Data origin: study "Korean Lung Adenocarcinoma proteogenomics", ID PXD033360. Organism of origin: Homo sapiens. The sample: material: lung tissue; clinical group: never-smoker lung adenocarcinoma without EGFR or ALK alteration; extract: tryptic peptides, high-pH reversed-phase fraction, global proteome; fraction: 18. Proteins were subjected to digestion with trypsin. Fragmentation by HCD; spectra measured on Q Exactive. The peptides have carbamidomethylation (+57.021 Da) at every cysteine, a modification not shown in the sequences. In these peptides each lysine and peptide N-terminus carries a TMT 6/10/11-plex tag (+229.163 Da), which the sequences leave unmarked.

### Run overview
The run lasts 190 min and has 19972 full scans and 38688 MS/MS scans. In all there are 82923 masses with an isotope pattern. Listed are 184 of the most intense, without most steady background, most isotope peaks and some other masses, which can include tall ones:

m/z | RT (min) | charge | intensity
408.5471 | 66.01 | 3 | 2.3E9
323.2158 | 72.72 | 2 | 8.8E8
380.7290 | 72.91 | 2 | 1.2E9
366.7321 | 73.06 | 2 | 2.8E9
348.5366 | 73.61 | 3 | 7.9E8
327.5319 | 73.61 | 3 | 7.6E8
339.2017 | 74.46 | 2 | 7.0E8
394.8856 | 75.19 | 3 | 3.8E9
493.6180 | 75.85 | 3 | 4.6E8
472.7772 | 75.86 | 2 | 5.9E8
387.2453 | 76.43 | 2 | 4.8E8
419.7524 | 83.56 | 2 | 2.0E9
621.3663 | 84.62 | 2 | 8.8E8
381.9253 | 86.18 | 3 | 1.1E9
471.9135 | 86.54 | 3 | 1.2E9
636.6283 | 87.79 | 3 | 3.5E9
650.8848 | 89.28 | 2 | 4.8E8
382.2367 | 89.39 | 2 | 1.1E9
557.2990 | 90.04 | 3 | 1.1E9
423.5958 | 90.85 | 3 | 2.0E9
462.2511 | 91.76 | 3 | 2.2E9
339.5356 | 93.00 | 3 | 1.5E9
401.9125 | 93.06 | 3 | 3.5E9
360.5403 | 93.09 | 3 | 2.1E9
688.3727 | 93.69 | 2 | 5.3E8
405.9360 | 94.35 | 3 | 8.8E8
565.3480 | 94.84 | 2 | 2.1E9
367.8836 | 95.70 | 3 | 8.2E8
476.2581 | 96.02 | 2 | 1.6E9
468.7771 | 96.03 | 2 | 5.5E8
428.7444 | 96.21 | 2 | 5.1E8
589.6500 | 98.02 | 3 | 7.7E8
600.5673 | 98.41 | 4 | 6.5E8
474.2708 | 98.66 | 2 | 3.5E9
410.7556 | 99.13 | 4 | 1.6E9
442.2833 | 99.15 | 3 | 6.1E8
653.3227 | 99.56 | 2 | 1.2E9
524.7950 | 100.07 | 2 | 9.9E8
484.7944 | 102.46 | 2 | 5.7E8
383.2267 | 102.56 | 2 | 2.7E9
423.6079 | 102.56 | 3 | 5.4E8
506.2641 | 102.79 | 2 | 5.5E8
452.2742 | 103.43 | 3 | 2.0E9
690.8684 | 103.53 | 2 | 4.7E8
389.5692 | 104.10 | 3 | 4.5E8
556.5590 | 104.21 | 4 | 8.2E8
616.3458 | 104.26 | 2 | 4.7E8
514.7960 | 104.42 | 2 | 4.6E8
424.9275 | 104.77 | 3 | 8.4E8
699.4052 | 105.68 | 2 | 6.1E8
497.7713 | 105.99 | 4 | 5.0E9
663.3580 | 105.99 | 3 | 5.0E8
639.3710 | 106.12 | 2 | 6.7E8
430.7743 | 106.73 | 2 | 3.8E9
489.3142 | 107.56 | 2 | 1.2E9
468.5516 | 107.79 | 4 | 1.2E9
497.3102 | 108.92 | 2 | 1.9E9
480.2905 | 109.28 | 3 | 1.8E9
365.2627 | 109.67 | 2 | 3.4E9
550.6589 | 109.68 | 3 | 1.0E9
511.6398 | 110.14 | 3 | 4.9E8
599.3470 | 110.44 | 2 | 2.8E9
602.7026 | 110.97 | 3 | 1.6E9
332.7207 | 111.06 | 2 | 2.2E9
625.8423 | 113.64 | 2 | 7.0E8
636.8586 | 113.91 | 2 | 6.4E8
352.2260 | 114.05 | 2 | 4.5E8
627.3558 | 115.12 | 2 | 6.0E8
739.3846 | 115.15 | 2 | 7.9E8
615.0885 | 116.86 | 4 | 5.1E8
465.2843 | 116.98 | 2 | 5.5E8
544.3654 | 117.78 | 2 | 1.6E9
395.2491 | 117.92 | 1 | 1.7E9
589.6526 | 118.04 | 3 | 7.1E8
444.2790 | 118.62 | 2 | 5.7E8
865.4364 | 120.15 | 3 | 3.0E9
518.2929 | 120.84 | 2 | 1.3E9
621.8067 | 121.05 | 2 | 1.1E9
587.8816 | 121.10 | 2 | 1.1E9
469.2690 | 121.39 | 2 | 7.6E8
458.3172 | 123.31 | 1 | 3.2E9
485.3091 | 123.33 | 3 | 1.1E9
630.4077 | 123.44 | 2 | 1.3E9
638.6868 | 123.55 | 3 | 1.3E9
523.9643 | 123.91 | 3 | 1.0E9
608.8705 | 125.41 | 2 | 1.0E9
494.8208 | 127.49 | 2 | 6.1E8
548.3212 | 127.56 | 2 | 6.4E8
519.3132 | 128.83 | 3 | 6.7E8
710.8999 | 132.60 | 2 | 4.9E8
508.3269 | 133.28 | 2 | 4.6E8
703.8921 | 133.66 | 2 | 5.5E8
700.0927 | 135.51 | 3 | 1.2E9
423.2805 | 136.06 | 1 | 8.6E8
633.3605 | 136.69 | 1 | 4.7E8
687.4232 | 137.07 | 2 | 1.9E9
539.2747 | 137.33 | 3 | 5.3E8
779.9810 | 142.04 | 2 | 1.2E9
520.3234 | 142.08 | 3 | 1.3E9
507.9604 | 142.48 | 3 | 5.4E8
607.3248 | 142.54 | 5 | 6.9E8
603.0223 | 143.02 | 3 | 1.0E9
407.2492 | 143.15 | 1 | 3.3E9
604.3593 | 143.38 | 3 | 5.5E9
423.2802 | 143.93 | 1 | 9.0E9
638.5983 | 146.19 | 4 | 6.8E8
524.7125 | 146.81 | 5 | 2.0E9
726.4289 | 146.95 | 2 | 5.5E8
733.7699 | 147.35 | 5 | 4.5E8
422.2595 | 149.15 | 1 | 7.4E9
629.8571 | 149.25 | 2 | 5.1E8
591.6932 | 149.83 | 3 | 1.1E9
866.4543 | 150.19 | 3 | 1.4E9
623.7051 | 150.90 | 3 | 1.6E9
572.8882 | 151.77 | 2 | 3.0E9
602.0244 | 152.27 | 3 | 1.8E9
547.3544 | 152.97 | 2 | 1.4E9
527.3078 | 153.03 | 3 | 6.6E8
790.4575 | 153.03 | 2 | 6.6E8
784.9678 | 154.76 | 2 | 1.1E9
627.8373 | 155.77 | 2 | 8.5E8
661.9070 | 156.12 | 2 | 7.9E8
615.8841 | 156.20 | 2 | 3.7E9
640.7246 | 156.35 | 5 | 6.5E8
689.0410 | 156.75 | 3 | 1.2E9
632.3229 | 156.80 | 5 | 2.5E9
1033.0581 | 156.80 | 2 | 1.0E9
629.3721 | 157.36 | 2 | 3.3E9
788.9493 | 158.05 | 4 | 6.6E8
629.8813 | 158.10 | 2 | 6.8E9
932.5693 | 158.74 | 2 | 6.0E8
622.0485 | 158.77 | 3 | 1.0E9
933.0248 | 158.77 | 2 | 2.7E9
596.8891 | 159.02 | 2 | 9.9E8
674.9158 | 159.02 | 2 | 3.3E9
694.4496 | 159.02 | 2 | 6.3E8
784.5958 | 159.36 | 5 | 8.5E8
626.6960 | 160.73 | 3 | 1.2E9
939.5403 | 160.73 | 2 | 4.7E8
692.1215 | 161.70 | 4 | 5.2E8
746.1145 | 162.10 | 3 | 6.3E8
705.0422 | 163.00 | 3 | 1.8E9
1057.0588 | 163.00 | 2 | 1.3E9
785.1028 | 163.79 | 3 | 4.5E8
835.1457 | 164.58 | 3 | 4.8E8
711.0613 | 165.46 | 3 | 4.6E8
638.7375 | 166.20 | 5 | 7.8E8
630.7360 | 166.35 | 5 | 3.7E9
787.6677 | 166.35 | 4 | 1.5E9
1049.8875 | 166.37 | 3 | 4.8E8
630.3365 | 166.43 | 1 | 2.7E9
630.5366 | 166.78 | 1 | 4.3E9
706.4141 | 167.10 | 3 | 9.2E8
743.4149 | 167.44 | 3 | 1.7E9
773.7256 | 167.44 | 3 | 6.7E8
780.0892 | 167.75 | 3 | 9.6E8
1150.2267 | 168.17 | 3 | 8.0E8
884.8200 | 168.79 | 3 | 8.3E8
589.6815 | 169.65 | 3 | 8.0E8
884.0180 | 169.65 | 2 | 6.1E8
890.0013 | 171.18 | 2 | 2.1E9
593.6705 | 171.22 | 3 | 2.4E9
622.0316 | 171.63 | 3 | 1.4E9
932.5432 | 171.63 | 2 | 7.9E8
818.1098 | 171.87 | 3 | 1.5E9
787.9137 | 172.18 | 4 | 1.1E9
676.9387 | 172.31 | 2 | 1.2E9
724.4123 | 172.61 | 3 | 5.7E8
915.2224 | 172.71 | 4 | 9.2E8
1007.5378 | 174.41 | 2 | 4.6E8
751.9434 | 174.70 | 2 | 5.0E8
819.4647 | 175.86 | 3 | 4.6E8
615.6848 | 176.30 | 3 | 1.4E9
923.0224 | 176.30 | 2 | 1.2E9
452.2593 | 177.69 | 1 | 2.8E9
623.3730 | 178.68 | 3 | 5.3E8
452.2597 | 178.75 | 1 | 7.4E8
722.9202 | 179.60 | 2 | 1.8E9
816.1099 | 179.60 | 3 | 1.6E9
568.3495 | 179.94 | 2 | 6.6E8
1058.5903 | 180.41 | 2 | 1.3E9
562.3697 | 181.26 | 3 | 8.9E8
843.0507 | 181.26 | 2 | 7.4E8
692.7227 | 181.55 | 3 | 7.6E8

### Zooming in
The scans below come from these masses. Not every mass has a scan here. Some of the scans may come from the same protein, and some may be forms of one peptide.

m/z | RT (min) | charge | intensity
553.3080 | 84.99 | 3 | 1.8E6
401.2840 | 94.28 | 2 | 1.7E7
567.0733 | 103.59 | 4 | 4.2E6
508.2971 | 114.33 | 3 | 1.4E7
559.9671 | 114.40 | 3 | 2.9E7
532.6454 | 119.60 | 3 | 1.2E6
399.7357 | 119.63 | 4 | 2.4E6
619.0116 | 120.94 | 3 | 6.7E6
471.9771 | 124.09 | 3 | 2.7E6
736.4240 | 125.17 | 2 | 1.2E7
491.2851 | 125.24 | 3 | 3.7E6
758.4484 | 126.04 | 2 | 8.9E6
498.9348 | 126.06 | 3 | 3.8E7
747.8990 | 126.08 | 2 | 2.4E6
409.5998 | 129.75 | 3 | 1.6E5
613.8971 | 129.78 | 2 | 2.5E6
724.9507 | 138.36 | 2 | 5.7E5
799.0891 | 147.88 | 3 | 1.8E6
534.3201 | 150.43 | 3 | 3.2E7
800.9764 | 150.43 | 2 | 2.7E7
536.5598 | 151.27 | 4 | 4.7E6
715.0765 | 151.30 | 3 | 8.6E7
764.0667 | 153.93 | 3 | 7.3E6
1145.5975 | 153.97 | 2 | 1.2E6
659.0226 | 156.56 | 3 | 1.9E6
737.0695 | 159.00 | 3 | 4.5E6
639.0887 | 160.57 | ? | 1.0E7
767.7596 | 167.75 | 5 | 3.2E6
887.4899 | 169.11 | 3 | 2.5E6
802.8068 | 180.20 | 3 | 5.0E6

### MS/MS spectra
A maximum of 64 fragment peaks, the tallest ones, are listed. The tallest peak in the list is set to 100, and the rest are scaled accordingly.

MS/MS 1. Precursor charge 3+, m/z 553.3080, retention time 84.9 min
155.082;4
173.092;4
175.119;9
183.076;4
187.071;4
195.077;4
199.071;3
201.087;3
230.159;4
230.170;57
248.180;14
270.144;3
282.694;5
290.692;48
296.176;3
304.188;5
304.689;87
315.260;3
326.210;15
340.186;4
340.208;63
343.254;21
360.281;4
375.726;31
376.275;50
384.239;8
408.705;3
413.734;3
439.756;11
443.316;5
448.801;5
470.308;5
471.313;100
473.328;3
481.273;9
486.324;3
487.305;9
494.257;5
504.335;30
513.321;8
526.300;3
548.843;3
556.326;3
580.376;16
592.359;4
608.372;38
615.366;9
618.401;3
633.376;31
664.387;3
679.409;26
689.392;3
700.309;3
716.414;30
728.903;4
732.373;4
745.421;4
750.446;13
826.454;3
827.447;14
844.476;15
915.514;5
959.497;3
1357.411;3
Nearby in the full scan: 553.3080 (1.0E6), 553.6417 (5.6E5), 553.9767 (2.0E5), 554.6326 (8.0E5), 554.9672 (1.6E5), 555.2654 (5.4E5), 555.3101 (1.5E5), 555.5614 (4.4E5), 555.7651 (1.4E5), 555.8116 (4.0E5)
Fragment ions: 471.313 -> b2, 304.689 -> b3 2+, 340.208 -> b4 2+, 230.170 -> cleaved tag, 376.275 -> y1, 608.372 -> b3, 375.726 -> b5 2+, 633.376 -> y3, 504.335 -> y2, 716.414 -> y4-CH4SO, 679.409 -> b4, 343.254 -> b1, 580.376 -> a3, 844.476 -> y5-CH4SO, 750.446 -> b5, 439.756 -> b6 2+, 615.366 -> y3-H2O, 487.305 -> y2-NH3, 915.514 -> y6-CH4SO, 443.316 -> a2, 486.324 -> y2-H2O, 296.176 -> b3-NH3 2+, 315.260 -> a1
Possible peptides:
* LQHAAQM(ox)EQK (almost certain)
From: Inositol 1,4,5-trisphosphate-gated calcium channel ITPR3 (ITPR3, Q14573)

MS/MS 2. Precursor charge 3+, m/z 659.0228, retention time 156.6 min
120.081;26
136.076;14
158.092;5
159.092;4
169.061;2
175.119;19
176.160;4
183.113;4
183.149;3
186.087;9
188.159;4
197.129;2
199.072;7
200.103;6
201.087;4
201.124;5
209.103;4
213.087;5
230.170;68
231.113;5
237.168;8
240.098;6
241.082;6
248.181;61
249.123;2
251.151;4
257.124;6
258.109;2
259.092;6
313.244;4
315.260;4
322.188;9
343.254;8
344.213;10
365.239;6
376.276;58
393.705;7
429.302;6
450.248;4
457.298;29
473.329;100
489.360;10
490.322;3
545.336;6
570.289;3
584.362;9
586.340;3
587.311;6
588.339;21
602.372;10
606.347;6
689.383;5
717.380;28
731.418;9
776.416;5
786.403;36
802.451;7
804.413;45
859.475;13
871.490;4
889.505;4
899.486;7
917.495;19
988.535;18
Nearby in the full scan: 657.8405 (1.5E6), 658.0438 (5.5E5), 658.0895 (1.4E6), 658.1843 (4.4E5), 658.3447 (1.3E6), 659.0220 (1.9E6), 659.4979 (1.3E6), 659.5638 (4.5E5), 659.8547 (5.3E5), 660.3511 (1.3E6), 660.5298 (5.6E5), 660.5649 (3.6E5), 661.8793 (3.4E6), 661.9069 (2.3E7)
Fragment ions: 473.329 -> y2, 230.170 -> cleaved tag, 376.276 -> y1, 804.413 -> b5, 786.403 -> b5-H2O, 457.298 -> b2, 717.380 -> b4, 588.339 -> b3, 917.495 -> b6, 988.535 -> b7, 859.475 -> y6, 344.213 -> b1, 602.372 -> y3, 584.362 -> y3-H2O, 186.087 -> int QG, 731.418 -> y4, 237.168 -> y2 2+, 899.486 -> b6-H2O, 802.451 -> y5, 200.103 -> int AQ, 240.098 -> int GAE-H2O, 257.124 -> int AQG, 241.082 -> int EE-H2O, 429.302 -> a2, 259.092 -> int EE, 776.416 -> a5, 201.124 -> int SL, 689.383 -> a4, 158.092 -> int QG-CO, 201.087 -> int AE, 889.505 -> a6, 183.113 -> int SL-H2O, 258.109 -> int GAE
Possible peptides:
* NLMESLAQGAEEPK (almost certain)
From: Mitogen-activated protein kinase kinase kinase 5 (MAP3K5, Q99683)

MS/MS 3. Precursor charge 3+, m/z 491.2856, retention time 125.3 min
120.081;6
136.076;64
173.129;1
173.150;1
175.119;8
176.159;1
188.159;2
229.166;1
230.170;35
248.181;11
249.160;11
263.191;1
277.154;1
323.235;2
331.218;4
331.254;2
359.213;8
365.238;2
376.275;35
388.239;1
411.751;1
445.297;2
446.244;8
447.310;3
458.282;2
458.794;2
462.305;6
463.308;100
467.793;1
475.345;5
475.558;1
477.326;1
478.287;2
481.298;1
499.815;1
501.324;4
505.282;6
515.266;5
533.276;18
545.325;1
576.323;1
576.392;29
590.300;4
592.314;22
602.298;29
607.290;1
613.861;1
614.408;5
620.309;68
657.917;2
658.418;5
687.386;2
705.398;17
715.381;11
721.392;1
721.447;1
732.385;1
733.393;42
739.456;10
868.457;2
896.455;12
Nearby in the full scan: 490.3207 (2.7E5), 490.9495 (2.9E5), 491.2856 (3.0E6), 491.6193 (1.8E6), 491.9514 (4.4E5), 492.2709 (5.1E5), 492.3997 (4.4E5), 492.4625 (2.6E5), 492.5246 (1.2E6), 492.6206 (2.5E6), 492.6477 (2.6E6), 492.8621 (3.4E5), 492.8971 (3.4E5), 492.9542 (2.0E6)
Fragment ions: 463.308 -> y2, 620.309 -> b4, 136.076 -> imm. Y, 733.393 -> b5, 230.170 -> cleaved tag, 376.275 -> y1, 576.392 -> y3, 602.298 -> b4-H2O, 592.314 -> a4, 533.276 -> b3, 705.398 -> a5, 896.455 -> b6, 249.160 -> int IY-CO, 715.381 -> b5-H2O, 739.456 -> y4, 359.213 -> b1, 446.244 -> b2, 505.282 -> a3, 515.266 -> b3-H2O, 331.218 -> a1, 868.457 -> a6, 445.297 -> y2-H2O, 721.447 -> y4-H2O, 277.154 -> int IY
Possible peptides:
* ESSSIYISK (almost certain)
From: UDP-glucose 6-dehydrogenase (UGDH, O60701)

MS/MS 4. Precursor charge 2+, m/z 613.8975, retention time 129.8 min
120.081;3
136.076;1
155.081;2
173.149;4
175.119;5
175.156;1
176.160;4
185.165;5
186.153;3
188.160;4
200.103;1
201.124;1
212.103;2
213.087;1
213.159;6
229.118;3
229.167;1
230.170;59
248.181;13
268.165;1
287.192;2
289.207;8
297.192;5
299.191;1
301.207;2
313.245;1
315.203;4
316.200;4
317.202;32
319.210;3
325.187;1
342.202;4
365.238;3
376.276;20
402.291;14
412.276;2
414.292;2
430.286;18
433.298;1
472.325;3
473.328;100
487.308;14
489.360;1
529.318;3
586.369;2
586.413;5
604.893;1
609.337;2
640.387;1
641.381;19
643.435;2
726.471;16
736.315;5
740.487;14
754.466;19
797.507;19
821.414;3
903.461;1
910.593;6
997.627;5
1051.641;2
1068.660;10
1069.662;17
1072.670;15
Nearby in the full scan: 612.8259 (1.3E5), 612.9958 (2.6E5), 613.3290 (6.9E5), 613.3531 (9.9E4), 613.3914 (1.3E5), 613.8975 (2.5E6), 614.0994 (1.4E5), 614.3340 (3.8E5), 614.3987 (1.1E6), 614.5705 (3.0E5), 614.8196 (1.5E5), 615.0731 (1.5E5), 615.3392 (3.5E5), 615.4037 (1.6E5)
Fragment ions: 473.328 -> y2, 230.170 -> cleaved tag, 317.202 -> b1, 376.276 -> y1, 797.507 -> y6, 641.381 -> b5, 754.466 -> b6, 430.286 -> b2, 726.471 -> a6, 487.308 -> b3, 740.487 -> y5, 402.291 -> a2, 289.207 -> a1, 910.593 -> y7, 586.413 -> y3, 155.081 -> int GP, 412.276 -> b2-H2O, 212.103 -> int GPG, 643.435 -> y4, 604.893 -> prec-H2O 2+, 268.165 -> int IGP, 325.187 -> int IGPG
Possible peptides:
* SIGPGLPK (almost certain)
From: Unconventional myosin-Ie (MYO1E, Q12965)

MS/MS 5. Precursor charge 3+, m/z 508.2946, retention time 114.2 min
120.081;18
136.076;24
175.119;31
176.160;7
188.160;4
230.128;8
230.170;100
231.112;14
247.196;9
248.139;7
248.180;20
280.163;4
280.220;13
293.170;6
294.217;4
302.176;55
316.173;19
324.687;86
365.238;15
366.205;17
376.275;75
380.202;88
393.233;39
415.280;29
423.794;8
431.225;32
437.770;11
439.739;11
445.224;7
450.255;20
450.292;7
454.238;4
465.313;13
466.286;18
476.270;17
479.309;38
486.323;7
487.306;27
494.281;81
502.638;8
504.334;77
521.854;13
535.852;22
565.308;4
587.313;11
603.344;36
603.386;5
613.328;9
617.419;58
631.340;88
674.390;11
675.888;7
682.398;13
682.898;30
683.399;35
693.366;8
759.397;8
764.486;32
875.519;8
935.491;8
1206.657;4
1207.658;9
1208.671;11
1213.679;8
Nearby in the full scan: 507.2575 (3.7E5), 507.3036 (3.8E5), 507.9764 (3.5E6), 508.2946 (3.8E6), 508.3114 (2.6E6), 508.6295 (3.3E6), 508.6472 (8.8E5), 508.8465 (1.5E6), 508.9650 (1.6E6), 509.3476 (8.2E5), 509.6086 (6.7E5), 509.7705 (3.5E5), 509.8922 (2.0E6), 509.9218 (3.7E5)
Fragment ions: 230.170 -> cleaved tag, 380.202 -> b4 2+, 631.340 -> b3, 494.281 -> b2, 504.334 -> y2, 376.275 -> y1, 617.419 -> y3, 393.233 -> b1, 603.344 -> a3, 764.486 -> y4, 487.306 -> y2-NH3, 136.076 -> imm. Y, 316.173 -> b3 2+, 466.286 -> a2, 120.081 -> imm. F, 476.270 -> b2-H2O, 365.238 -> a1, 613.328 -> b3-H2O, 875.519 -> y5-NH3, 759.397 -> b4, 486.323 -> y2-H2O, 445.224 -> b5-NH3 2+, 565.308 -> b7-H2O 2+
Possible peptides:
* YTHQFLQK (highly likely)
From: Inositol 1,4,5-trisphosphate-gated calcium channel ITPR3 (ITPR3, Q14573)

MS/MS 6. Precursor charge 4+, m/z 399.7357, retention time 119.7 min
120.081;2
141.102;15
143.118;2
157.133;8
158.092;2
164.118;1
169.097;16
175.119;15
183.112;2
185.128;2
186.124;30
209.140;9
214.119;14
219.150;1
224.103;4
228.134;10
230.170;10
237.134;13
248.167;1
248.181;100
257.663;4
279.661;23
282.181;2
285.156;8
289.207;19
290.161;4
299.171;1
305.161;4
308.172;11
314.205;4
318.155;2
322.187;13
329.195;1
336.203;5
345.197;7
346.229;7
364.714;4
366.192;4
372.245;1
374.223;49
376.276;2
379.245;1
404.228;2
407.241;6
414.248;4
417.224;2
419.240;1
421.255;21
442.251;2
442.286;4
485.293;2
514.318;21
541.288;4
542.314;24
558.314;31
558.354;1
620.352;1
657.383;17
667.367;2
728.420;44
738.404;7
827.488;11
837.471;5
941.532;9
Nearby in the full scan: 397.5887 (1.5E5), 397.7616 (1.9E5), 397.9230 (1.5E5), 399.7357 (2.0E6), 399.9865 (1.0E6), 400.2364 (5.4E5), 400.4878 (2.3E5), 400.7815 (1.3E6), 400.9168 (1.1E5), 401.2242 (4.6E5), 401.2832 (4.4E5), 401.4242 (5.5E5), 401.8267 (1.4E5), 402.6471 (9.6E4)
Fragment ions: 374.223 -> b2, 728.420 -> y6, 558.314 -> y4, 186.124 -> int NV-CO, 542.314 -> b4, 279.661 -> y4 2+, 421.255 -> y3, 514.318 -> a4, 657.383 -> y5, 169.097 -> int PA, 175.119 -> y1, 141.102 -> int PA-CO, 214.119 -> int NV, 237.134 -> int VH, 322.187 -> y2, 827.488 -> y7, 308.172 -> int AVH, 230.170 -> cleaved tag, 228.134 -> int IN, 209.140 -> int VH-CO, 941.532 -> y8, 157.133 -> int AI-CO, 285.156 -> int NVA, 346.229 -> a2, 407.241 -> int VAVH, 336.203 -> int VHV, 305.161 -> y2-NH3, 364.714 -> y6 2+, 414.248 -> y7 2+, 541.288 -> y4-NH3, 120.081 -> imm. F, 404.228 -> y3-NH3, 185.128 -> int AI, 158.092 -> y1-NH3, 282.181 -> int PAI, 329.195 -> y5 2+, 299.171 -> int AIN
Possible peptides:
* GSPAINVAVHVFR (almost certain)
From: Transthyretin (TTR, P02766)

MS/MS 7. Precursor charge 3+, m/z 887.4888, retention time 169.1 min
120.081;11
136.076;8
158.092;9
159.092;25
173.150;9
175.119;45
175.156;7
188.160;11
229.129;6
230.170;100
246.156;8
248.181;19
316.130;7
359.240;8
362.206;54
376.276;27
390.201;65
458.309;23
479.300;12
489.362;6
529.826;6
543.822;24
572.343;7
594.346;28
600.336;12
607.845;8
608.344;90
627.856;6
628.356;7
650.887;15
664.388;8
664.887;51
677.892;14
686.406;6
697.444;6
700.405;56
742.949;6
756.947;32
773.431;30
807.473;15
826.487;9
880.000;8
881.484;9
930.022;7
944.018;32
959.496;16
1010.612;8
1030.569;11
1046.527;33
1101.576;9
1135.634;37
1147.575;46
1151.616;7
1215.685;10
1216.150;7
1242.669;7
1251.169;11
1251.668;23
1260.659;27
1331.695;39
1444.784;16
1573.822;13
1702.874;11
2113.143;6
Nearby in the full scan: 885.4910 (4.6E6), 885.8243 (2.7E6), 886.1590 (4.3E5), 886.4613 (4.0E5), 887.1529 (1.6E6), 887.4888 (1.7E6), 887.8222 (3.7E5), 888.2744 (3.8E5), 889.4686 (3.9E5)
Fragment ions: 230.170 -> cleaved tag, 608.344 -> b6 2+, 390.201 -> b1, 700.405 -> b8 2+, 362.206 -> a1, 664.887 -> b7 2+, 1147.575 -> y10, 175.119 -> y1, 1331.695 -> y12, 1135.634 -> y18 2+, 1046.527 -> y9, 756.947 -> b9 2+, 944.018 -> b13 2+, 773.431 -> y6, 1260.659 -> y11, 159.092 -> imm. W, 543.822 -> b5 2+, 458.309 -> y4, 959.496 -> y8, 1444.784 -> y13, 807.473 -> b10 2+, 1573.822 -> y14, 600.336 -> b3, 479.300 -> b4 2+, 1702.874 -> y15, 1030.569 -> y16 2+, 1215.685 -> b6, 1101.576 -> b15 2+, 826.487 -> int PIKEE, 158.092 -> y1-NH3, 881.484 -> prec-NH3 3+, 359.240 -> y3, 246.156 -> y2, 316.130 -> int EW, 572.343 -> a3, 229.129 -> y2-NH3, 697.444 -> int PIKE
Possible peptides:
* CPIKEEIALTSGEWEVLAR with an M+1 precursor (almost certain)
From: Dipeptidyl peptidase 9 (DPP9, Q86TI2)

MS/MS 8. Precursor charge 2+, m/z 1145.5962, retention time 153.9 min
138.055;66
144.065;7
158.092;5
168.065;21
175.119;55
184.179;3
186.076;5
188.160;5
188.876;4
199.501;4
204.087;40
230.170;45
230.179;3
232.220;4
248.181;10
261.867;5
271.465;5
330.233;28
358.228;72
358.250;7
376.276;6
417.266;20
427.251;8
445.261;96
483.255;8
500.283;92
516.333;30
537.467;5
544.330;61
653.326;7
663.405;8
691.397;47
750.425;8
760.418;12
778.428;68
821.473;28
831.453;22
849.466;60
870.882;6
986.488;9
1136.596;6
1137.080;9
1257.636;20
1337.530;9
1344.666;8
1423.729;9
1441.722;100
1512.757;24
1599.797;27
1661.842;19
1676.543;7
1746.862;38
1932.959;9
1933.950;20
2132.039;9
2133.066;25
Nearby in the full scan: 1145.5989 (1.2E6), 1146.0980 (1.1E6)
Fragment ions: 1441.722 -> y15, 445.261 -> b2, 500.283 -> y4, 358.228 -> b1, 778.428 -> b5, 544.330 -> b3, 849.466 -> b6, 175.119 -> y1, 691.397 -> b4, 230.170 -> cleaved tag, 1746.862 -> y18, 516.333 -> a3, 330.233 -> a1, 821.473 -> a6, 1599.797 -> y17, 1512.757 -> y16, 831.453 -> b6-H2O, 1933.950 -> y20 13C, 1257.636 -> y13, 417.266 -> a2, 760.418 -> b5-H2O, 1932.959 -> y20, 986.488 -> y10, 1137.080 -> prec-NH3 2+, 483.255 -> y4-NH3, 663.405 -> a4, 1344.666 -> y14, 427.251 -> b2-H2O, 1136.596 -> prec-H2O 2+, 158.092 -> y1-NH3
Possible peptides:
* QSVFSAPSLSAGASAAEPLDR (almost certain)
From: Inositol 1,4,5-trisphosphate-gated calcium channel ITPR3 (ITPR3, Q14573)

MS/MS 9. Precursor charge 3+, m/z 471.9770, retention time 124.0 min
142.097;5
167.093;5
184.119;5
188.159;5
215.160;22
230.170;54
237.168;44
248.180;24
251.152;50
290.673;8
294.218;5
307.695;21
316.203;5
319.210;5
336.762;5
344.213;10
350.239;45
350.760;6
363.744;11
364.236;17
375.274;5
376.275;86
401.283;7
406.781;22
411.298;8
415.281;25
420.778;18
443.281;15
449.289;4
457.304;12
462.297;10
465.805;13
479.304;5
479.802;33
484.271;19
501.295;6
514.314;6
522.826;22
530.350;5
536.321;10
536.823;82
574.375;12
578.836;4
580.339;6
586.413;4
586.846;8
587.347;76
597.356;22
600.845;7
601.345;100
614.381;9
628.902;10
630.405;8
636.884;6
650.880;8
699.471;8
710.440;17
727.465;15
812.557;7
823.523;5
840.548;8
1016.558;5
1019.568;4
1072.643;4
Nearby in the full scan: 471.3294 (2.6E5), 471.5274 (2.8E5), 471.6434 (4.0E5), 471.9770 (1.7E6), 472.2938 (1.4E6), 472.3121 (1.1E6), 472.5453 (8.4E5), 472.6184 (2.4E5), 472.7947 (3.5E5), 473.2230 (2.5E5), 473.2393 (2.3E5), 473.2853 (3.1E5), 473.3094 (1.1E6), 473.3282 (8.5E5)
Fragment ions: 376.275 -> y1, 230.170 -> cleaved tag, 251.152 -> b2 2+, 237.168 -> y2 2+, 597.356 -> b3-NH3, 307.695 -> b3 2+, 484.271 -> b2-NH3, 420.778 -> b5 2+, 364.236 -> b4 2+, 710.440 -> b4-NH3, 727.465 -> b4, 574.375 -> y3, 462.297 -> b6-H2O 2+, 614.381 -> b3, 840.548 -> b5, 699.471 -> a4, 812.557 -> a5, 501.295 -> b2, 823.523 -> b5-NH3
Possible peptides:
* RDLILTPK (about even)
* RDLLLTPK (about even)
Mass alone cannot separate the I and L versions.
From: Unconventional myosin-Ie (MYO1E, Q12965) (or a close relative)

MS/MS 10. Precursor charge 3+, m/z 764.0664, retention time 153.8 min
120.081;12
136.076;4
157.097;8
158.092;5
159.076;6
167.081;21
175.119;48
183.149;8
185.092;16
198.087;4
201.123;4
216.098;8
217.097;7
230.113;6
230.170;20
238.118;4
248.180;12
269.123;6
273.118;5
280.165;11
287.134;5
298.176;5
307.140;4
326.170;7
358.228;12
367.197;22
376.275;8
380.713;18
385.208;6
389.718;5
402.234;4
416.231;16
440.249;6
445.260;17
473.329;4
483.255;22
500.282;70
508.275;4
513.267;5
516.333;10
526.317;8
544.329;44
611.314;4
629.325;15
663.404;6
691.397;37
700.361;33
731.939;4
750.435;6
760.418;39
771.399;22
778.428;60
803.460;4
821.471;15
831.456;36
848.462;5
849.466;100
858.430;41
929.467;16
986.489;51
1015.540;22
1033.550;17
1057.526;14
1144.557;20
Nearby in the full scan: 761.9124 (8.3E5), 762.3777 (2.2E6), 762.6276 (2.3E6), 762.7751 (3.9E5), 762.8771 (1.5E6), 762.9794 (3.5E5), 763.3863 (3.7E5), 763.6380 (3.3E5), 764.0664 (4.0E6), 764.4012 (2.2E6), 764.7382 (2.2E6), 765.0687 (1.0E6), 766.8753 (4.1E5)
Same neutral mass as scan 8, at another charge and at about the same time. The peaks in common include scan 8's b2, b3, b4, b5, b6, y1, y4 and y10.
Fragment ions: 849.466 -> b6, 500.282 -> y4, 778.428 -> b5, 986.489 -> y10, 175.119 -> y1, 544.329 -> b3, 858.430 -> y8, 760.418 -> b5-H2O, 691.397 -> b4, 831.456 -> b6-H2O, 700.361 -> y6, 1015.540 -> b8-H2O, 771.399 -> y7, 483.255 -> y4-NH3, 167.081 -> int PS-H2O, 1144.557 -> y12, 230.170 -> cleaved tag, 445.260 -> b2, 1033.550 -> b8, 929.467 -> y9, 185.092 -> int PS, 629.325 -> y5, 821.471 -> a6, 1057.526 -> y11, 120.081 -> imm. F, 358.228 -> b1, 280.165 -> int PSL-H2O, 516.333 -> a3, 526.317 -> b3-H2O, 157.097 -> int PS-CO, 216.098 -> int SAG, 326.170 -> int PLD, 230.113 -> int ASA, 159.076 -> int SA, 750.435 -> a5, 663.404 -> a4, 385.208 -> int PSLS, 273.118 -> y2-NH3, 298.176 -> int PSL, 513.267 -> int PSLSAG, 287.134 -> int SAGA, 158.092 -> y1-NH3, 611.314 -> y5-H2O, 198.087 -> int SAG-H2O, 201.123 -> int SL
Possible peptides:
* QSVFSAPSLSAGASAAEPLDR (almost certain)
From: Inositol 1,4,5-trisphosphate-gated calcium channel ITPR3 (ITPR3, Q14573)

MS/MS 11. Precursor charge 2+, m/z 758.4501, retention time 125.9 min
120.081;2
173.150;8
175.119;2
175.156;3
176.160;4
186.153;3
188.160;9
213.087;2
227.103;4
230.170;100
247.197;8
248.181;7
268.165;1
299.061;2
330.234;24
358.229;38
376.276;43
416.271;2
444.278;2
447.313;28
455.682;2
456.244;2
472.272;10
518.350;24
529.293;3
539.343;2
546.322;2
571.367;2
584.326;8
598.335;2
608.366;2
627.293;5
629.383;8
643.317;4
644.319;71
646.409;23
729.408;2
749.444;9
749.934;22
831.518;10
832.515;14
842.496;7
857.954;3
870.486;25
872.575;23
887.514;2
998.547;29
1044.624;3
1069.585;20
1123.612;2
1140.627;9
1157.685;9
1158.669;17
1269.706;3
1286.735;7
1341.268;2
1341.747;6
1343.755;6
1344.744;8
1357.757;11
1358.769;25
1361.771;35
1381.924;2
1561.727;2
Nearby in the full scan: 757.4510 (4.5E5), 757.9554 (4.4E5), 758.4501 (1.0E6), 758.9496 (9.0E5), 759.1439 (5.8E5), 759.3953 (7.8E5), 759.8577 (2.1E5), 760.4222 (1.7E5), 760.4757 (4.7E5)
Fragment ions: 230.170 -> cleaved tag, 644.319 -> b4, 376.276 -> y1, 358.229 -> b1, 998.547 -> b7, 447.313 -> y2, 870.486 -> b6, 330.234 -> a1, 518.350 -> y3, 646.409 -> y4, 872.575 -> y6, 749.934 -> prec-NH3 2+, 1069.585 -> b8, 1158.669 -> y9, 472.272 -> b2, 1140.627 -> b9, 749.444 -> prec-H2O 2+, 629.383 -> y4-NH3, 842.496 -> a6, 627.293 -> b4-NH3, 1044.624 -> y8, 529.293 -> b3, 444.278 -> a2
Possible peptides:
* QNGDLLQAAK (almost certain)
From: Interferon-induced protein with tetratricopeptide repeats 3 (IFIT3, O14879)

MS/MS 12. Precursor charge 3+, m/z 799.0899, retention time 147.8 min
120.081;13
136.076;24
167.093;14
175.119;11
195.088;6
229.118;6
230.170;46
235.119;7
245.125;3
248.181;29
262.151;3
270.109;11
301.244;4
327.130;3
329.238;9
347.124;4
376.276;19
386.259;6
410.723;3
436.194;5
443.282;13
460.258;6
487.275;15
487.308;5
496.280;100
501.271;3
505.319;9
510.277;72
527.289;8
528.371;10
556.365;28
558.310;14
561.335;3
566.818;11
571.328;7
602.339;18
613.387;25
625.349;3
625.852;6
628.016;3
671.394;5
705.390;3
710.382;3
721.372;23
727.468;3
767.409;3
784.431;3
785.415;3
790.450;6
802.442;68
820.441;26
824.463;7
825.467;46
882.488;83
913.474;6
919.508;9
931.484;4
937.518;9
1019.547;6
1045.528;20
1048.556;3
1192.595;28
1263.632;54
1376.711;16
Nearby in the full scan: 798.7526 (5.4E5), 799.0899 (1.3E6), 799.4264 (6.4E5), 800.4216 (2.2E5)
Fragment ions: 882.488 -> b8, 510.277 -> b9 2+, 802.442 -> y8, 1263.632 -> y12, 825.467 -> b7, 230.170 -> cleaved tag, 1192.595 -> y11, 556.365 -> b4, 613.387 -> b5, 1045.528 -> y10, 602.339 -> b11 2+, 1376.711 -> y13, 167.093 -> int GH-CO, 443.282 -> b3, 120.081 -> imm. F, 566.818 -> b10 2+, 270.109 -> int GPD, 175.119 -> y1, 528.371 -> a4, 329.238 -> b1, 1019.547 -> b9, 195.088 -> int GH, 913.474 -> y9-H2O, 386.259 -> b2, 931.484 -> y9, 301.244 -> a1, 262.151 -> y2, 785.415 -> y8-NH3, 245.125 -> y2-NH3, 501.271 -> b9-H2O 2+, 327.130 -> int GPDG, 705.390 -> y7, 784.431 -> y8-H2O, 561.335 -> y5
Possible peptides:
* VGGIGPDGHIAFNEPGSSLVSR (almost certain)
From: Glucosamine-6-phosphate deaminase 1 (GNPDA1, P46926) (or a close relative)

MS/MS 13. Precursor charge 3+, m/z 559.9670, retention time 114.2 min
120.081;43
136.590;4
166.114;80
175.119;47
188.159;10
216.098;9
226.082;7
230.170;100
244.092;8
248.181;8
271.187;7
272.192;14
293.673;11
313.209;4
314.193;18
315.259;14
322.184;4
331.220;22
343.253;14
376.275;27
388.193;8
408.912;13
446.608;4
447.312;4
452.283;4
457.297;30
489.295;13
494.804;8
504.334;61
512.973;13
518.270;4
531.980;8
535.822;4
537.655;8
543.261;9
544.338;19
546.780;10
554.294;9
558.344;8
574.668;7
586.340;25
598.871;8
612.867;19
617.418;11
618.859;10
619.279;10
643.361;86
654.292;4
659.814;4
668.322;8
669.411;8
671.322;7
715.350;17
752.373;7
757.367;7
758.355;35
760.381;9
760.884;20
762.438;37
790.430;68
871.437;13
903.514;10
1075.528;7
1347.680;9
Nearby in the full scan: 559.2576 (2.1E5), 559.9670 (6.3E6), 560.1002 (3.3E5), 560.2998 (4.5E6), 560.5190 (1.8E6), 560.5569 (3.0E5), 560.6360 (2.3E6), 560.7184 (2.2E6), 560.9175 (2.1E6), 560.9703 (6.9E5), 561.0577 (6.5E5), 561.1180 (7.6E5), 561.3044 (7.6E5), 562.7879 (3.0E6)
Fragment ions: 230.170 -> cleaved tag, 643.361 -> b4, 166.114 -> y2 2+, 790.430 -> b5, 175.119 -> y1, 120.081 -> imm. F, 762.438 -> a5, 758.355 -> y6-NH3, 457.297 -> b2, 586.340 -> b3, 331.220 -> y2, 314.193 -> y2-NH3, 343.253 -> b1, 315.259 -> a1, 871.437 -> y7-NH3, 903.514 -> b6, 546.780 -> y9 2+, 216.098 -> int SQ, 543.261 -> y4-NH3, 1347.680 -> b10, 554.294 -> prec-NH3 3+, 558.344 -> a3, 388.193 -> y6 2+, 668.322 -> y11 2+, 244.092 -> int NE, 1075.528 -> y9-NH3, 671.322 -> y5-NH3, 757.367 -> y6-H2O, 226.082 -> int NE-H2O, 313.209 -> y2-H2O, 518.270 -> y8 2+, 659.814 -> y11-NH3 2+
Possible peptides:
* LNEGFISQNDRR (almost certain)
From: Inositol 1,4,5-trisphosphate-gated calcium channel ITPR3 (ITPR3, Q14573)

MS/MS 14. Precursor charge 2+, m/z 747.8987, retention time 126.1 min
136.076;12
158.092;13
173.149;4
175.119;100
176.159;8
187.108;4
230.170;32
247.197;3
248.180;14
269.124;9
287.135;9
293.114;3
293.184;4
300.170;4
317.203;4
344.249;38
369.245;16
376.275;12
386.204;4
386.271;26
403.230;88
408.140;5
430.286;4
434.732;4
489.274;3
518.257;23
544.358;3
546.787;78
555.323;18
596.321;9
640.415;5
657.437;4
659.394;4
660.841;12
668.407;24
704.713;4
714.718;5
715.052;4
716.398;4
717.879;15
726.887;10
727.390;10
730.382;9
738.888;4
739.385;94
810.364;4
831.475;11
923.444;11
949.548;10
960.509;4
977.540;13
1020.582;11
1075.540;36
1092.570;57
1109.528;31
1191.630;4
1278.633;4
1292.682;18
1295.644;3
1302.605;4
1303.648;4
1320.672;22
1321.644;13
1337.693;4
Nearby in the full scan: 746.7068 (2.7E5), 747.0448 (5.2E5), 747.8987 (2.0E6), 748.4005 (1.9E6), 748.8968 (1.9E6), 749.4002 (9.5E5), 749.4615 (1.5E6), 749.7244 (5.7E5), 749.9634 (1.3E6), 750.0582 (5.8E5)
Fragment ions: 175.119 -> y1, 739.385 -> prec-NH3 2+, 403.230 -> y3, 546.787 -> b6 2+, 1092.570 -> b6, 1075.540 -> b6-NH3, 230.170 -> cleaved tag, 1109.528 -> y8, 386.271 -> b1, 668.407 -> b3-NH3, 518.257 -> y4, 1320.672 -> b8, 555.323 -> b2-NH3, 1292.682 -> a8, 977.540 -> b5, 158.092 -> y1-NH3, 136.076 -> imm. Y, 660.841 -> b8 2+, 923.444 -> y7, 831.475 -> b4-NH3, 949.548 -> a5, 287.135 -> y2-NH3, 596.321 -> b7 2+, 408.140 -> int YED, 738.888 -> prec-H2O 2+, 1303.648 -> b8-NH3, 1191.630 -> b7, 810.364 -> y6, 300.170 -> int WI, 960.509 -> b5-NH3, 386.204 -> y3-NH3, 657.437 -> a3, 489.274 -> b5 2+, 293.114 -> int YE, 544.358 -> a2
Possible peptides:
* RWIYEDVER (almost certain)
From: Calumenin (CALU, O43852)

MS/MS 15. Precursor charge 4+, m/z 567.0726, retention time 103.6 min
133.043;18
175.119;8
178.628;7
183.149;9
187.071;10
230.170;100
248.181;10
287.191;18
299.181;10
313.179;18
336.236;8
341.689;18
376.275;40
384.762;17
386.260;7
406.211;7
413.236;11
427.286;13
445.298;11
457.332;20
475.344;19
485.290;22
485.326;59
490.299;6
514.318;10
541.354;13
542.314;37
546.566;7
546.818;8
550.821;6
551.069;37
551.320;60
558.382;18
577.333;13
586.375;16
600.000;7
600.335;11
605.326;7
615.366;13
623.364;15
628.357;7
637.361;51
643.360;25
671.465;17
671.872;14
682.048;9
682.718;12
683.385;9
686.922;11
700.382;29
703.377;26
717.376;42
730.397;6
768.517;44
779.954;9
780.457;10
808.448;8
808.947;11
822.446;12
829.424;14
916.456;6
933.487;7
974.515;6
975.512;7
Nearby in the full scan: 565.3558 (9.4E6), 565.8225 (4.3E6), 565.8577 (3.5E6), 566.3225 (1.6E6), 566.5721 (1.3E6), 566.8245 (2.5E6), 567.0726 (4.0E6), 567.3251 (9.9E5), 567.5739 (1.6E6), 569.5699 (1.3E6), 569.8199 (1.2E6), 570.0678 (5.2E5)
Fragment ions: 230.170 -> cleaved tag, 551.320 -> prec-CH4SO 4+ 13C, 637.361 -> b9 2+, 768.517 -> y5-CH4SO, 717.376 -> b10 2+, 376.275 -> y1, 551.069 -> prec-CH4SO 4+, 542.314 -> b4, 700.382 -> b6, 643.360 -> b5, 485.290 -> b3, 457.332 -> y2-H2O, 475.344 -> y2, 133.043 -> imm. C(cam), 558.382 -> y3-CH4SO, 287.191 -> b1, 671.465 -> y4-CH4SO, 829.424 -> b7, 615.366 -> a5, 822.446 -> b12 2+, 514.318 -> a4, 628.357 -> b9-H2O 2+, 605.326 -> int SKC, 975.512 -> y6-NH3, 916.456 -> b8
Possible peptides:
* GPTGTGESKCPLM(ox)VK (highly likely)
From: Transthyretin (TTR, P02766)

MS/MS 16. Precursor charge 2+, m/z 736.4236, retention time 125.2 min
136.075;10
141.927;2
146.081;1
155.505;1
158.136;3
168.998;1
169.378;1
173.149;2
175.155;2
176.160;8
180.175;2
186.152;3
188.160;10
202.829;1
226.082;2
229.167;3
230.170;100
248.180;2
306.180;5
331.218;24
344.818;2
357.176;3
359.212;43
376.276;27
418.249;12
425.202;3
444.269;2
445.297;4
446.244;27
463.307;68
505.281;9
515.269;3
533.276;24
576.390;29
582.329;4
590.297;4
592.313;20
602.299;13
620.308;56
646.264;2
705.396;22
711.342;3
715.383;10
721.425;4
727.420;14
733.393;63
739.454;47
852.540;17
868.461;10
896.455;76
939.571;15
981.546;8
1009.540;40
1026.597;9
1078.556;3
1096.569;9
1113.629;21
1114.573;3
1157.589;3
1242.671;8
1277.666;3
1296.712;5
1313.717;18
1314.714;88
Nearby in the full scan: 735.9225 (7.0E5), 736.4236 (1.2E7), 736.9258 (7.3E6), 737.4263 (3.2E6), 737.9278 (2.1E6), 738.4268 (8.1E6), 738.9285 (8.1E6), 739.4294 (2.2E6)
The same neutral mass as scan 3, in a different charge state and at about the same time. Shared peaks include scan 3's b3, b4, b5, b6, y1, y2, y3 and y4.
Fragment ions: 230.170 -> cleaved tag, 896.455 -> b6, 463.307 -> y2, 733.393 -> b5, 620.308 -> b4, 739.454 -> y4, 359.212 -> b1, 1009.540 -> b7, 576.390 -> y3, 376.276 -> y1, 446.244 -> b2, 331.218 -> a1, 533.276 -> b3, 705.396 -> a5, 1113.629 -> y8, 592.313 -> a4, 852.540 -> y5, 939.571 -> y6, 727.420 -> prec-H2O 2+, 602.299 -> b4-H2O, 418.249 -> a2, 715.383 -> b5-H2O, 868.461 -> a6, 136.075 -> imm. Y, 1096.569 -> b8, 1026.597 -> y7, 505.281 -> a3, 981.546 -> a7, 445.297 -> y2-H2O, 1078.556 -> b8-H2O, 515.269 -> b3-H2O
Possible peptides:
* ESSSIYISK (almost certain)
From: UDP-glucose 6-dehydrogenase (UGDH, O60701)

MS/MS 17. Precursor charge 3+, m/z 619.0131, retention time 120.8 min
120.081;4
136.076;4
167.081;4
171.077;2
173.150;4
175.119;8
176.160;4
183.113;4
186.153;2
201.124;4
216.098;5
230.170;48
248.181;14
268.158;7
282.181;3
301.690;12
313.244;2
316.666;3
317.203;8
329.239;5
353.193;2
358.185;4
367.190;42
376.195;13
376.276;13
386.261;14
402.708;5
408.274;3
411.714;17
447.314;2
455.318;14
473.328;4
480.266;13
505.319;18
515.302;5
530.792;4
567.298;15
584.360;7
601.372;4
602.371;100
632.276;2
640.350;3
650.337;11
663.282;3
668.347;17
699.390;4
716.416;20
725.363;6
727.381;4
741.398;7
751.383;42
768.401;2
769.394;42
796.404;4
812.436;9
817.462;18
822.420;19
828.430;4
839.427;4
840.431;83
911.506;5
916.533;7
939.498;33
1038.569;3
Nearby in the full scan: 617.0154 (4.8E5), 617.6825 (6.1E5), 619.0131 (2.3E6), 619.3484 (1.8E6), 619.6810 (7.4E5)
Fragment ions: 602.371 -> y3, 840.431 -> b6, 230.170 -> cleaved tag, 751.383 -> b5-H2O, 769.394 -> b5, 939.498 -> b7, 716.416 -> y4, 822.420 -> b6-H2O, 817.462 -> y5, 505.319 -> y2, 668.347 -> b4, 567.298 -> b3, 455.318 -> int PK, 480.266 -> b2, 301.690 -> y3 2+, 650.337 -> b4-H2O, 812.436 -> a6, 317.203 -> b1, 584.360 -> y3-H2O, 741.398 -> a5, 916.533 -> y6, 216.098 -> int TN, 911.506 -> a7, 699.390 -> y4-NH3, 201.124 -> int VT, 183.113 -> int VT-H2O, 136.076 -> imm. Y, 640.350 -> a4, 1038.569 -> b8
Possible peptides:
* SYSTTAVVTNPKE (almost certain)
From: Transthyretin (TTR, P02766)

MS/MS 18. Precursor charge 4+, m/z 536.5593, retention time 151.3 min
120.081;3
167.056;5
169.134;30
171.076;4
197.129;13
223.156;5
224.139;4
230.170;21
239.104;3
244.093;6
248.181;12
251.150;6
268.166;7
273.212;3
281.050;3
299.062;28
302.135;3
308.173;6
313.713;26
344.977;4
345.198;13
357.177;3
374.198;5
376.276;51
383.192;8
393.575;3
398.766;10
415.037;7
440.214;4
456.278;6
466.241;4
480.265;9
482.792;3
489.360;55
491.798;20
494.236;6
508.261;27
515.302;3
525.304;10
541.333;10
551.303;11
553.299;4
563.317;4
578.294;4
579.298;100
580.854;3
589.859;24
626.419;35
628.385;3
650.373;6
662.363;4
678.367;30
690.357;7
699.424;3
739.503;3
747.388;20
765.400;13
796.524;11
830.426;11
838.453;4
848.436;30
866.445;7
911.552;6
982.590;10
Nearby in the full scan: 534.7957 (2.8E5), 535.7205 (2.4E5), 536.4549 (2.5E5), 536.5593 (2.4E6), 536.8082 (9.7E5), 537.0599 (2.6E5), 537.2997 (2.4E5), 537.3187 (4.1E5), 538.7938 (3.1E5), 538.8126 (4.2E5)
Fragment ions: 579.298 -> b3, 489.360 -> y2, 376.276 -> y1, 626.419 -> y3, 169.134 -> int VP-CO, 848.436 -> b6-H2O, 678.367 -> b4, 508.261 -> b2, 313.713 -> y3 2+, 589.859 -> y9 2+, 230.170 -> cleaved tag, 491.798 -> y7 2+, 747.388 -> b5-H2O, 345.198 -> b1, 197.129 -> int VP, 765.400 -> b5, 796.524 -> y5, 551.303 -> a3, 398.766 -> y5 2+, 541.333 -> y8 2+, 982.590 -> y7, 480.265 -> a2, 383.192 -> int PVAD, 268.166 -> int PVA, 866.445 -> b6, 456.278 -> y6 2+, 911.552 -> y6, 650.373 -> a4, 251.150 -> int LH, 244.093 -> int ADG, 308.173 -> int GLH, 223.156 -> int LH-CO, 553.299 -> int PVADGL, 440.214 -> int PVADG, 838.453 -> a6, 580.854 -> y9-H2O 2+, 739.503 -> y4, 393.575 -> y9 3+, 482.792 -> y7-H2O 2+, 357.177 -> int ADGL
Possible peptides:
* DYAVSTVPVADGLHLK (almost certain)
From: N(G),N(G)-dimethylarginine dimethylaminohydrolase 1 (DDAH1, O94760)

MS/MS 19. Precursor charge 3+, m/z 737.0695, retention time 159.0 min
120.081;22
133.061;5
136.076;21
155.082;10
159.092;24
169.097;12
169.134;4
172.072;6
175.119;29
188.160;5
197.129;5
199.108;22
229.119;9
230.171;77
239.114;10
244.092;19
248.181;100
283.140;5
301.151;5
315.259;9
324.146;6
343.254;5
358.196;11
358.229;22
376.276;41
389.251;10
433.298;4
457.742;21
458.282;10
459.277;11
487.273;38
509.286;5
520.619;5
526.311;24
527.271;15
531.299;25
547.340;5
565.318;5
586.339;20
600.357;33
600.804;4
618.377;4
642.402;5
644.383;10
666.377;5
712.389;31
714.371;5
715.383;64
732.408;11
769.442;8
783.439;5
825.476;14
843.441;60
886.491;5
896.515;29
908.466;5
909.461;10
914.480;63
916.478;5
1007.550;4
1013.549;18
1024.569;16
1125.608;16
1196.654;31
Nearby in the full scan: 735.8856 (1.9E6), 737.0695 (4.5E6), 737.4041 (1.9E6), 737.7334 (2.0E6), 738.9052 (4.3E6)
Fragment ions: 230.171 -> cleaved tag, 715.383 -> b4, 914.480 -> b6, 843.441 -> b5, 487.273 -> b2, 600.357 -> b3, 712.389 -> y5, 1196.654 -> y10, 896.515 -> y7, 175.119 -> y1, 526.311 -> y4, 159.092 -> imm. W, 358.229 -> b1, 244.092 -> int DQ, 1013.549 -> b7, 1024.569 -> y8, 1125.608 -> y9, 825.476 -> y6, 459.277 -> a2, 389.251 -> y3, 239.114 -> int HT, 229.119 -> int LD, 324.146 -> int WH, 886.491 -> a6, 301.151 -> int ATQ, 283.140 -> int ATQ-H2O, 509.286 -> y4-NH3, 1007.550 -> y8-NH3
Possible peptides:
* QELDQAVATQALWHTLR (almost certain)
From: ALS2 C-terminal-like protein (ALS2CL, Q60I27)

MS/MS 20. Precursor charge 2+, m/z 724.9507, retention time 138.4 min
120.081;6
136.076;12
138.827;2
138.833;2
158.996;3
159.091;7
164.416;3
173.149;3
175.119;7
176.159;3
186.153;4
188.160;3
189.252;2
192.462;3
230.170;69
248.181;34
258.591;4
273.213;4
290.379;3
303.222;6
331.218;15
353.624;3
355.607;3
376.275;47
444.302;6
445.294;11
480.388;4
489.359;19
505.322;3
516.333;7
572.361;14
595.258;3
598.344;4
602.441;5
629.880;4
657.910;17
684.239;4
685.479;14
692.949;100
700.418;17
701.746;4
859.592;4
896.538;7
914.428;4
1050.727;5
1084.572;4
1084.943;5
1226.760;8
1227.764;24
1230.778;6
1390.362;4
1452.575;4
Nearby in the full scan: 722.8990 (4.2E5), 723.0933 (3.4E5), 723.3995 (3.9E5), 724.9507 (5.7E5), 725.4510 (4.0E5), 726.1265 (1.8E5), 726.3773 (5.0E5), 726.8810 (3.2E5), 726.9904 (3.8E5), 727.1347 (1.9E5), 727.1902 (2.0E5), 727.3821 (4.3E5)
Fragment ions: 692.949 -> prec-CH4SO 2+, 230.170 -> cleaved tag, 376.275 -> y1, 489.359 -> y2, 700.418 -> b4, 331.218 -> b1, 685.479 -> y4-CH4SO, 572.361 -> b3, 896.538 -> b6-CH4SO, 444.302 -> b2, 303.222 -> a1, 602.441 -> y3
Possible peptides:
* TLQQM(ox)LLK (almost certain)
From: Inositol 1,4,5-trisphosphate-gated calcium channel ITPR3 (ITPR3, Q14573)

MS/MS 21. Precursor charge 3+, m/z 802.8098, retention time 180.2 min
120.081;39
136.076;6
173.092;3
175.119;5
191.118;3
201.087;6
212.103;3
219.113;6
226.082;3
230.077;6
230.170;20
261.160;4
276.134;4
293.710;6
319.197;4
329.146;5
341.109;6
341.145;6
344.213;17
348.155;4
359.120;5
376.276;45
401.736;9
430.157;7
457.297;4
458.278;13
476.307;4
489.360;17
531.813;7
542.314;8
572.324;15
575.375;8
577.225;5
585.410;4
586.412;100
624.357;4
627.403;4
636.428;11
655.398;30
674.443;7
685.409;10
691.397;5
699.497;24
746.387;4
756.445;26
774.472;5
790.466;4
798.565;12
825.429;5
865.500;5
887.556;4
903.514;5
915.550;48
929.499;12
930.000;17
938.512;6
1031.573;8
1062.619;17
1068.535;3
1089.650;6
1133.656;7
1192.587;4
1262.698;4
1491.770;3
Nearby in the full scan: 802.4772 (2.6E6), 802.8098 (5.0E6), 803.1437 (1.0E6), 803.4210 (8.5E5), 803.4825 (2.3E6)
Fragment ions: 376.276 -> y1, 120.081 -> imm. F, 756.445 -> b6, 230.170 -> cleaved tag, 344.213 -> b2, 489.360 -> y2, 572.324 -> b4, 636.428 -> y3, 685.409 -> b5, 1031.573 -> b8, 1089.650 -> y7, 341.145 -> int PNE, 903.514 -> b7, 457.297 -> b3
Possible peptides:
* GGLDLAFQLATPNEIFLK with an M+1 precursor (highly likely)
From: Ufm1-specific protease 2 (UFSP2, Q9NUQ7)

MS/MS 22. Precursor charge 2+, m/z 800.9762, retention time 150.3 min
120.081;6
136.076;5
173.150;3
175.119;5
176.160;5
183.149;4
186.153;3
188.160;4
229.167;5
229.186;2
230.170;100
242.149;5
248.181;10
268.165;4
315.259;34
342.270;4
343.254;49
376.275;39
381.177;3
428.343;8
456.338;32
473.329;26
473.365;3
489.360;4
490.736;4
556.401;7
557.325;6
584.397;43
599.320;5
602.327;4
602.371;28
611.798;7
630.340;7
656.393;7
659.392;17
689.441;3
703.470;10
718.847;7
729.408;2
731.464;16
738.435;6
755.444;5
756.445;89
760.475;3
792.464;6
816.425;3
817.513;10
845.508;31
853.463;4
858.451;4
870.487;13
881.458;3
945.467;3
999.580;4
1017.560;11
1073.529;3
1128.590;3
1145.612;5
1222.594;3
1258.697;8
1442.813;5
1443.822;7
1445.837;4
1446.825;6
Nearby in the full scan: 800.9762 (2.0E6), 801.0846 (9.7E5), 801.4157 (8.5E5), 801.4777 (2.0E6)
Fragment ions: 230.170 -> cleaved tag, 756.445 -> y5, 343.254 -> b1, 584.397 -> b3, 376.275 -> y1, 315.259 -> a1, 456.338 -> b2, 845.508 -> b5, 602.371 -> y3, 659.392 -> y4, 731.464 -> b4, 870.487 -> y6, 1017.560 -> y7, 703.470 -> a4, 817.513 -> a5, 428.343 -> a2, 1258.697 -> y9, 556.401 -> a3, 738.435 -> y5-H2O, 792.464 -> prec-NH3 2+, 120.081 -> imm. F, 1145.612 -> y8, 242.149 -> int IQ, 853.463 -> y6-NH3, 999.580 -> b7, 381.177 -> int PGPE, 1128.590 -> y8-NH3
Possible peptides:
* IIQFNPGPEK (almost certain)
From: Glucosamine-6-phosphate deaminase 1 (GNPDA1, P46926)

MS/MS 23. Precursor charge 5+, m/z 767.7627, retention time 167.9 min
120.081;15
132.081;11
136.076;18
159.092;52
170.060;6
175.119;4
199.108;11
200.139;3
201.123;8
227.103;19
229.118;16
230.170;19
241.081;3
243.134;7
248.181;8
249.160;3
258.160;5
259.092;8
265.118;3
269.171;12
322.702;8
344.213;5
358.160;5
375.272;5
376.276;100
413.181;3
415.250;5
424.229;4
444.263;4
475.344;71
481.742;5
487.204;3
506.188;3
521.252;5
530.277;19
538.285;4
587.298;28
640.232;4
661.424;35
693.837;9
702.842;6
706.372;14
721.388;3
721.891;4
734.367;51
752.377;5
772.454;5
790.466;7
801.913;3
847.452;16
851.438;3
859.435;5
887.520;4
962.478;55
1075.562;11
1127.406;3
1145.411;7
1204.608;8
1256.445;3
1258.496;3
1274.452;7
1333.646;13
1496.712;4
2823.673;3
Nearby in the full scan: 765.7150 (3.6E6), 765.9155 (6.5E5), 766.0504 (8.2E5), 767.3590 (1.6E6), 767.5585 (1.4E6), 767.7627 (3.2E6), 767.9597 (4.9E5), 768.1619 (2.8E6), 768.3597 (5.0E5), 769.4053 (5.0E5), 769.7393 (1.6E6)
Fragment ions: 376.276 -> y1, 475.344 -> y2, 962.478 -> b7, 159.092 -> imm. W, 734.367 -> b5, 661.424 -> y3, 587.298 -> b4, 227.103 -> int EP, 530.277 -> b3, 230.170 -> cleaved tag, 136.076 -> imm. Y, 847.452 -> b6, 229.118 -> int ID, 120.081 -> imm. F, 706.372 -> a5, 1333.646 -> b10, 199.108 -> int EP-CO, 1075.562 -> b8, 693.837 -> y10-NH3 2+, 201.123 -> int ID-CO, 259.092 -> int EE, 322.702 -> y3-NH3 2+, 1204.608 -> b9, 243.134 -> int LE, 790.466 -> y4, 358.160 -> int DLE, 344.213 -> b1, 772.454 -> y4-H2O, 415.250 -> b2, 887.520 -> y5, 1496.712 -> b11, 444.263 -> y5 2+, 413.181 -> int PEW, 487.204 -> int DLEE, 241.081 -> int EE-H2O
Possible peptides:
* NADGFIDLEEYIGDM(ox)YSHDGNTDEPEWVK with an M+1 precursor (more likely than not)
* NADGFIDLEEYIGDM(ox)YSHDGN(deam)TDEPEWVK (less likely)
The 1 Da shift has two readings: isotope or deamidation.
From: Calumenin (CALU, O43852)

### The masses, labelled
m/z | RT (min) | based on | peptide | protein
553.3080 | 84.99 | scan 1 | LQHAAQM(ox)EQK | ITPR3
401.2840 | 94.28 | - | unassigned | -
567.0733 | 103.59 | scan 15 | GPTGTGESKCPLM(ox)VK | TTR
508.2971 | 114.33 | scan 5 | YTHQFLQK | ITPR3
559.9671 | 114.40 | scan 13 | LNEGFISQNDRR | ITPR3
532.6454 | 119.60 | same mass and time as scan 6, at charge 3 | GSPAINVAVHVFR | TTR
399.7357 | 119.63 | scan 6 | GSPAINVAVHVFR | TTR
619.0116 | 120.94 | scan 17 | SYSTTAVVTNPKE | TTR
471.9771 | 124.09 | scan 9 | RDLILTPK (I or L uncertain) | MYO1E (or a close relative)
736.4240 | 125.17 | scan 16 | ESSSIYISK | UGDH
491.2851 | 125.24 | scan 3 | ESSSIYISK | UGDH
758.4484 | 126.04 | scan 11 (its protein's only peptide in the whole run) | QNGDLLQAAK | IFIT3 (rests on one peptide)
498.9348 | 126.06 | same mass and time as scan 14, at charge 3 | RWIYEDVER | CALU
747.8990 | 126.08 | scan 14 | RWIYEDVER | CALU
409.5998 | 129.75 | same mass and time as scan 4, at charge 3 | SIGPGLPK | MYO1E
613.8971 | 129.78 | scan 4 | SIGPGLPK | MYO1E
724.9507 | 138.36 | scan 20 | TLQQM(ox)LLK | ITPR3
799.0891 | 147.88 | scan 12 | VGGIGPDGHIAFNEPGSSLVSR | GNPDA1 (or a close relative)
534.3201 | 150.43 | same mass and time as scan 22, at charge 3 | IIQFNPGPEK | GNPDA1
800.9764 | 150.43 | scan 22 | IIQFNPGPEK | GNPDA1
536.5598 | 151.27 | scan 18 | DYAVSTVPVADGLHLK | DDAH1
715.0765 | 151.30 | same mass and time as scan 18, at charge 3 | DYAVSTVPVADGLHLK | DDAH1
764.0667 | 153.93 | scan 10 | QSVFSAPSLSAGASAAEPLDR | ITPR3
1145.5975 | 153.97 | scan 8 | QSVFSAPSLSAGASAAEPLDR | ITPR3
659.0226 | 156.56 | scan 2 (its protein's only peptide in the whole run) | NLMESLAQGAEEPK | MAP3K5 (rests on one peptide)
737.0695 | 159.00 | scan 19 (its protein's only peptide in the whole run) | QELDQAVATQALWHTLR | ALS2CL (rests on one peptide)
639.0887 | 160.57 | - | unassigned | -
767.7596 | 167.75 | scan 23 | NADGFIDLEEYIGDM(ox)YSHDGNTDEPEWVK with an M+1 precursor (uncertain) | CALU
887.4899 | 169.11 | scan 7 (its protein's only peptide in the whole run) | CPIKEEIALTSGEWEVLAR with an M+1 precursor | DPP9 (rests on one peptide)
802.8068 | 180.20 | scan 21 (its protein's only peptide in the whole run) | GGLDLAFQLATPNEIFLK with an M+1 precursor | UFSP2 (rests on one peptide)

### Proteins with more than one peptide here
- Scans 1, 5, 8, 10, 13 and 20: 5 peptides of Inositol 1,4,5-trisphosphate-gated calcium channel ITPR3 (ITPR3, Q14573). These scans cover residues 93-102, 459-470, 933-953, 1227-1234 and 1668-1675 of its 2671 residues.
- Scans 4 and 9: 2 peptides of Unconventional myosin-Ie (MYO1E, Q12965). These scans cover residues 782-789 and 919-926 of its 1108 residues. 1 of the peptides could also come from a close relative.
- Scans 6, 15 and 17: 3 peptides of Transthyretin (TTR, P02766). These scans cover residues 21-35, 42-54 and 135-147 of its 147 residues.
- Scans 12 and 22: 2 peptides of Glucosamine-6-phosphate deaminase 1 (GNPDA1, P46926). These scans cover residues 24-33 and 135-156 of its 289 residues. 1 of the peptides could also come from a close relative.
- Scans 14 and 23: 2 peptides of Calumenin (CALU, O43852). These scans cover residues 103-111 and 203-231 of its 315 residues.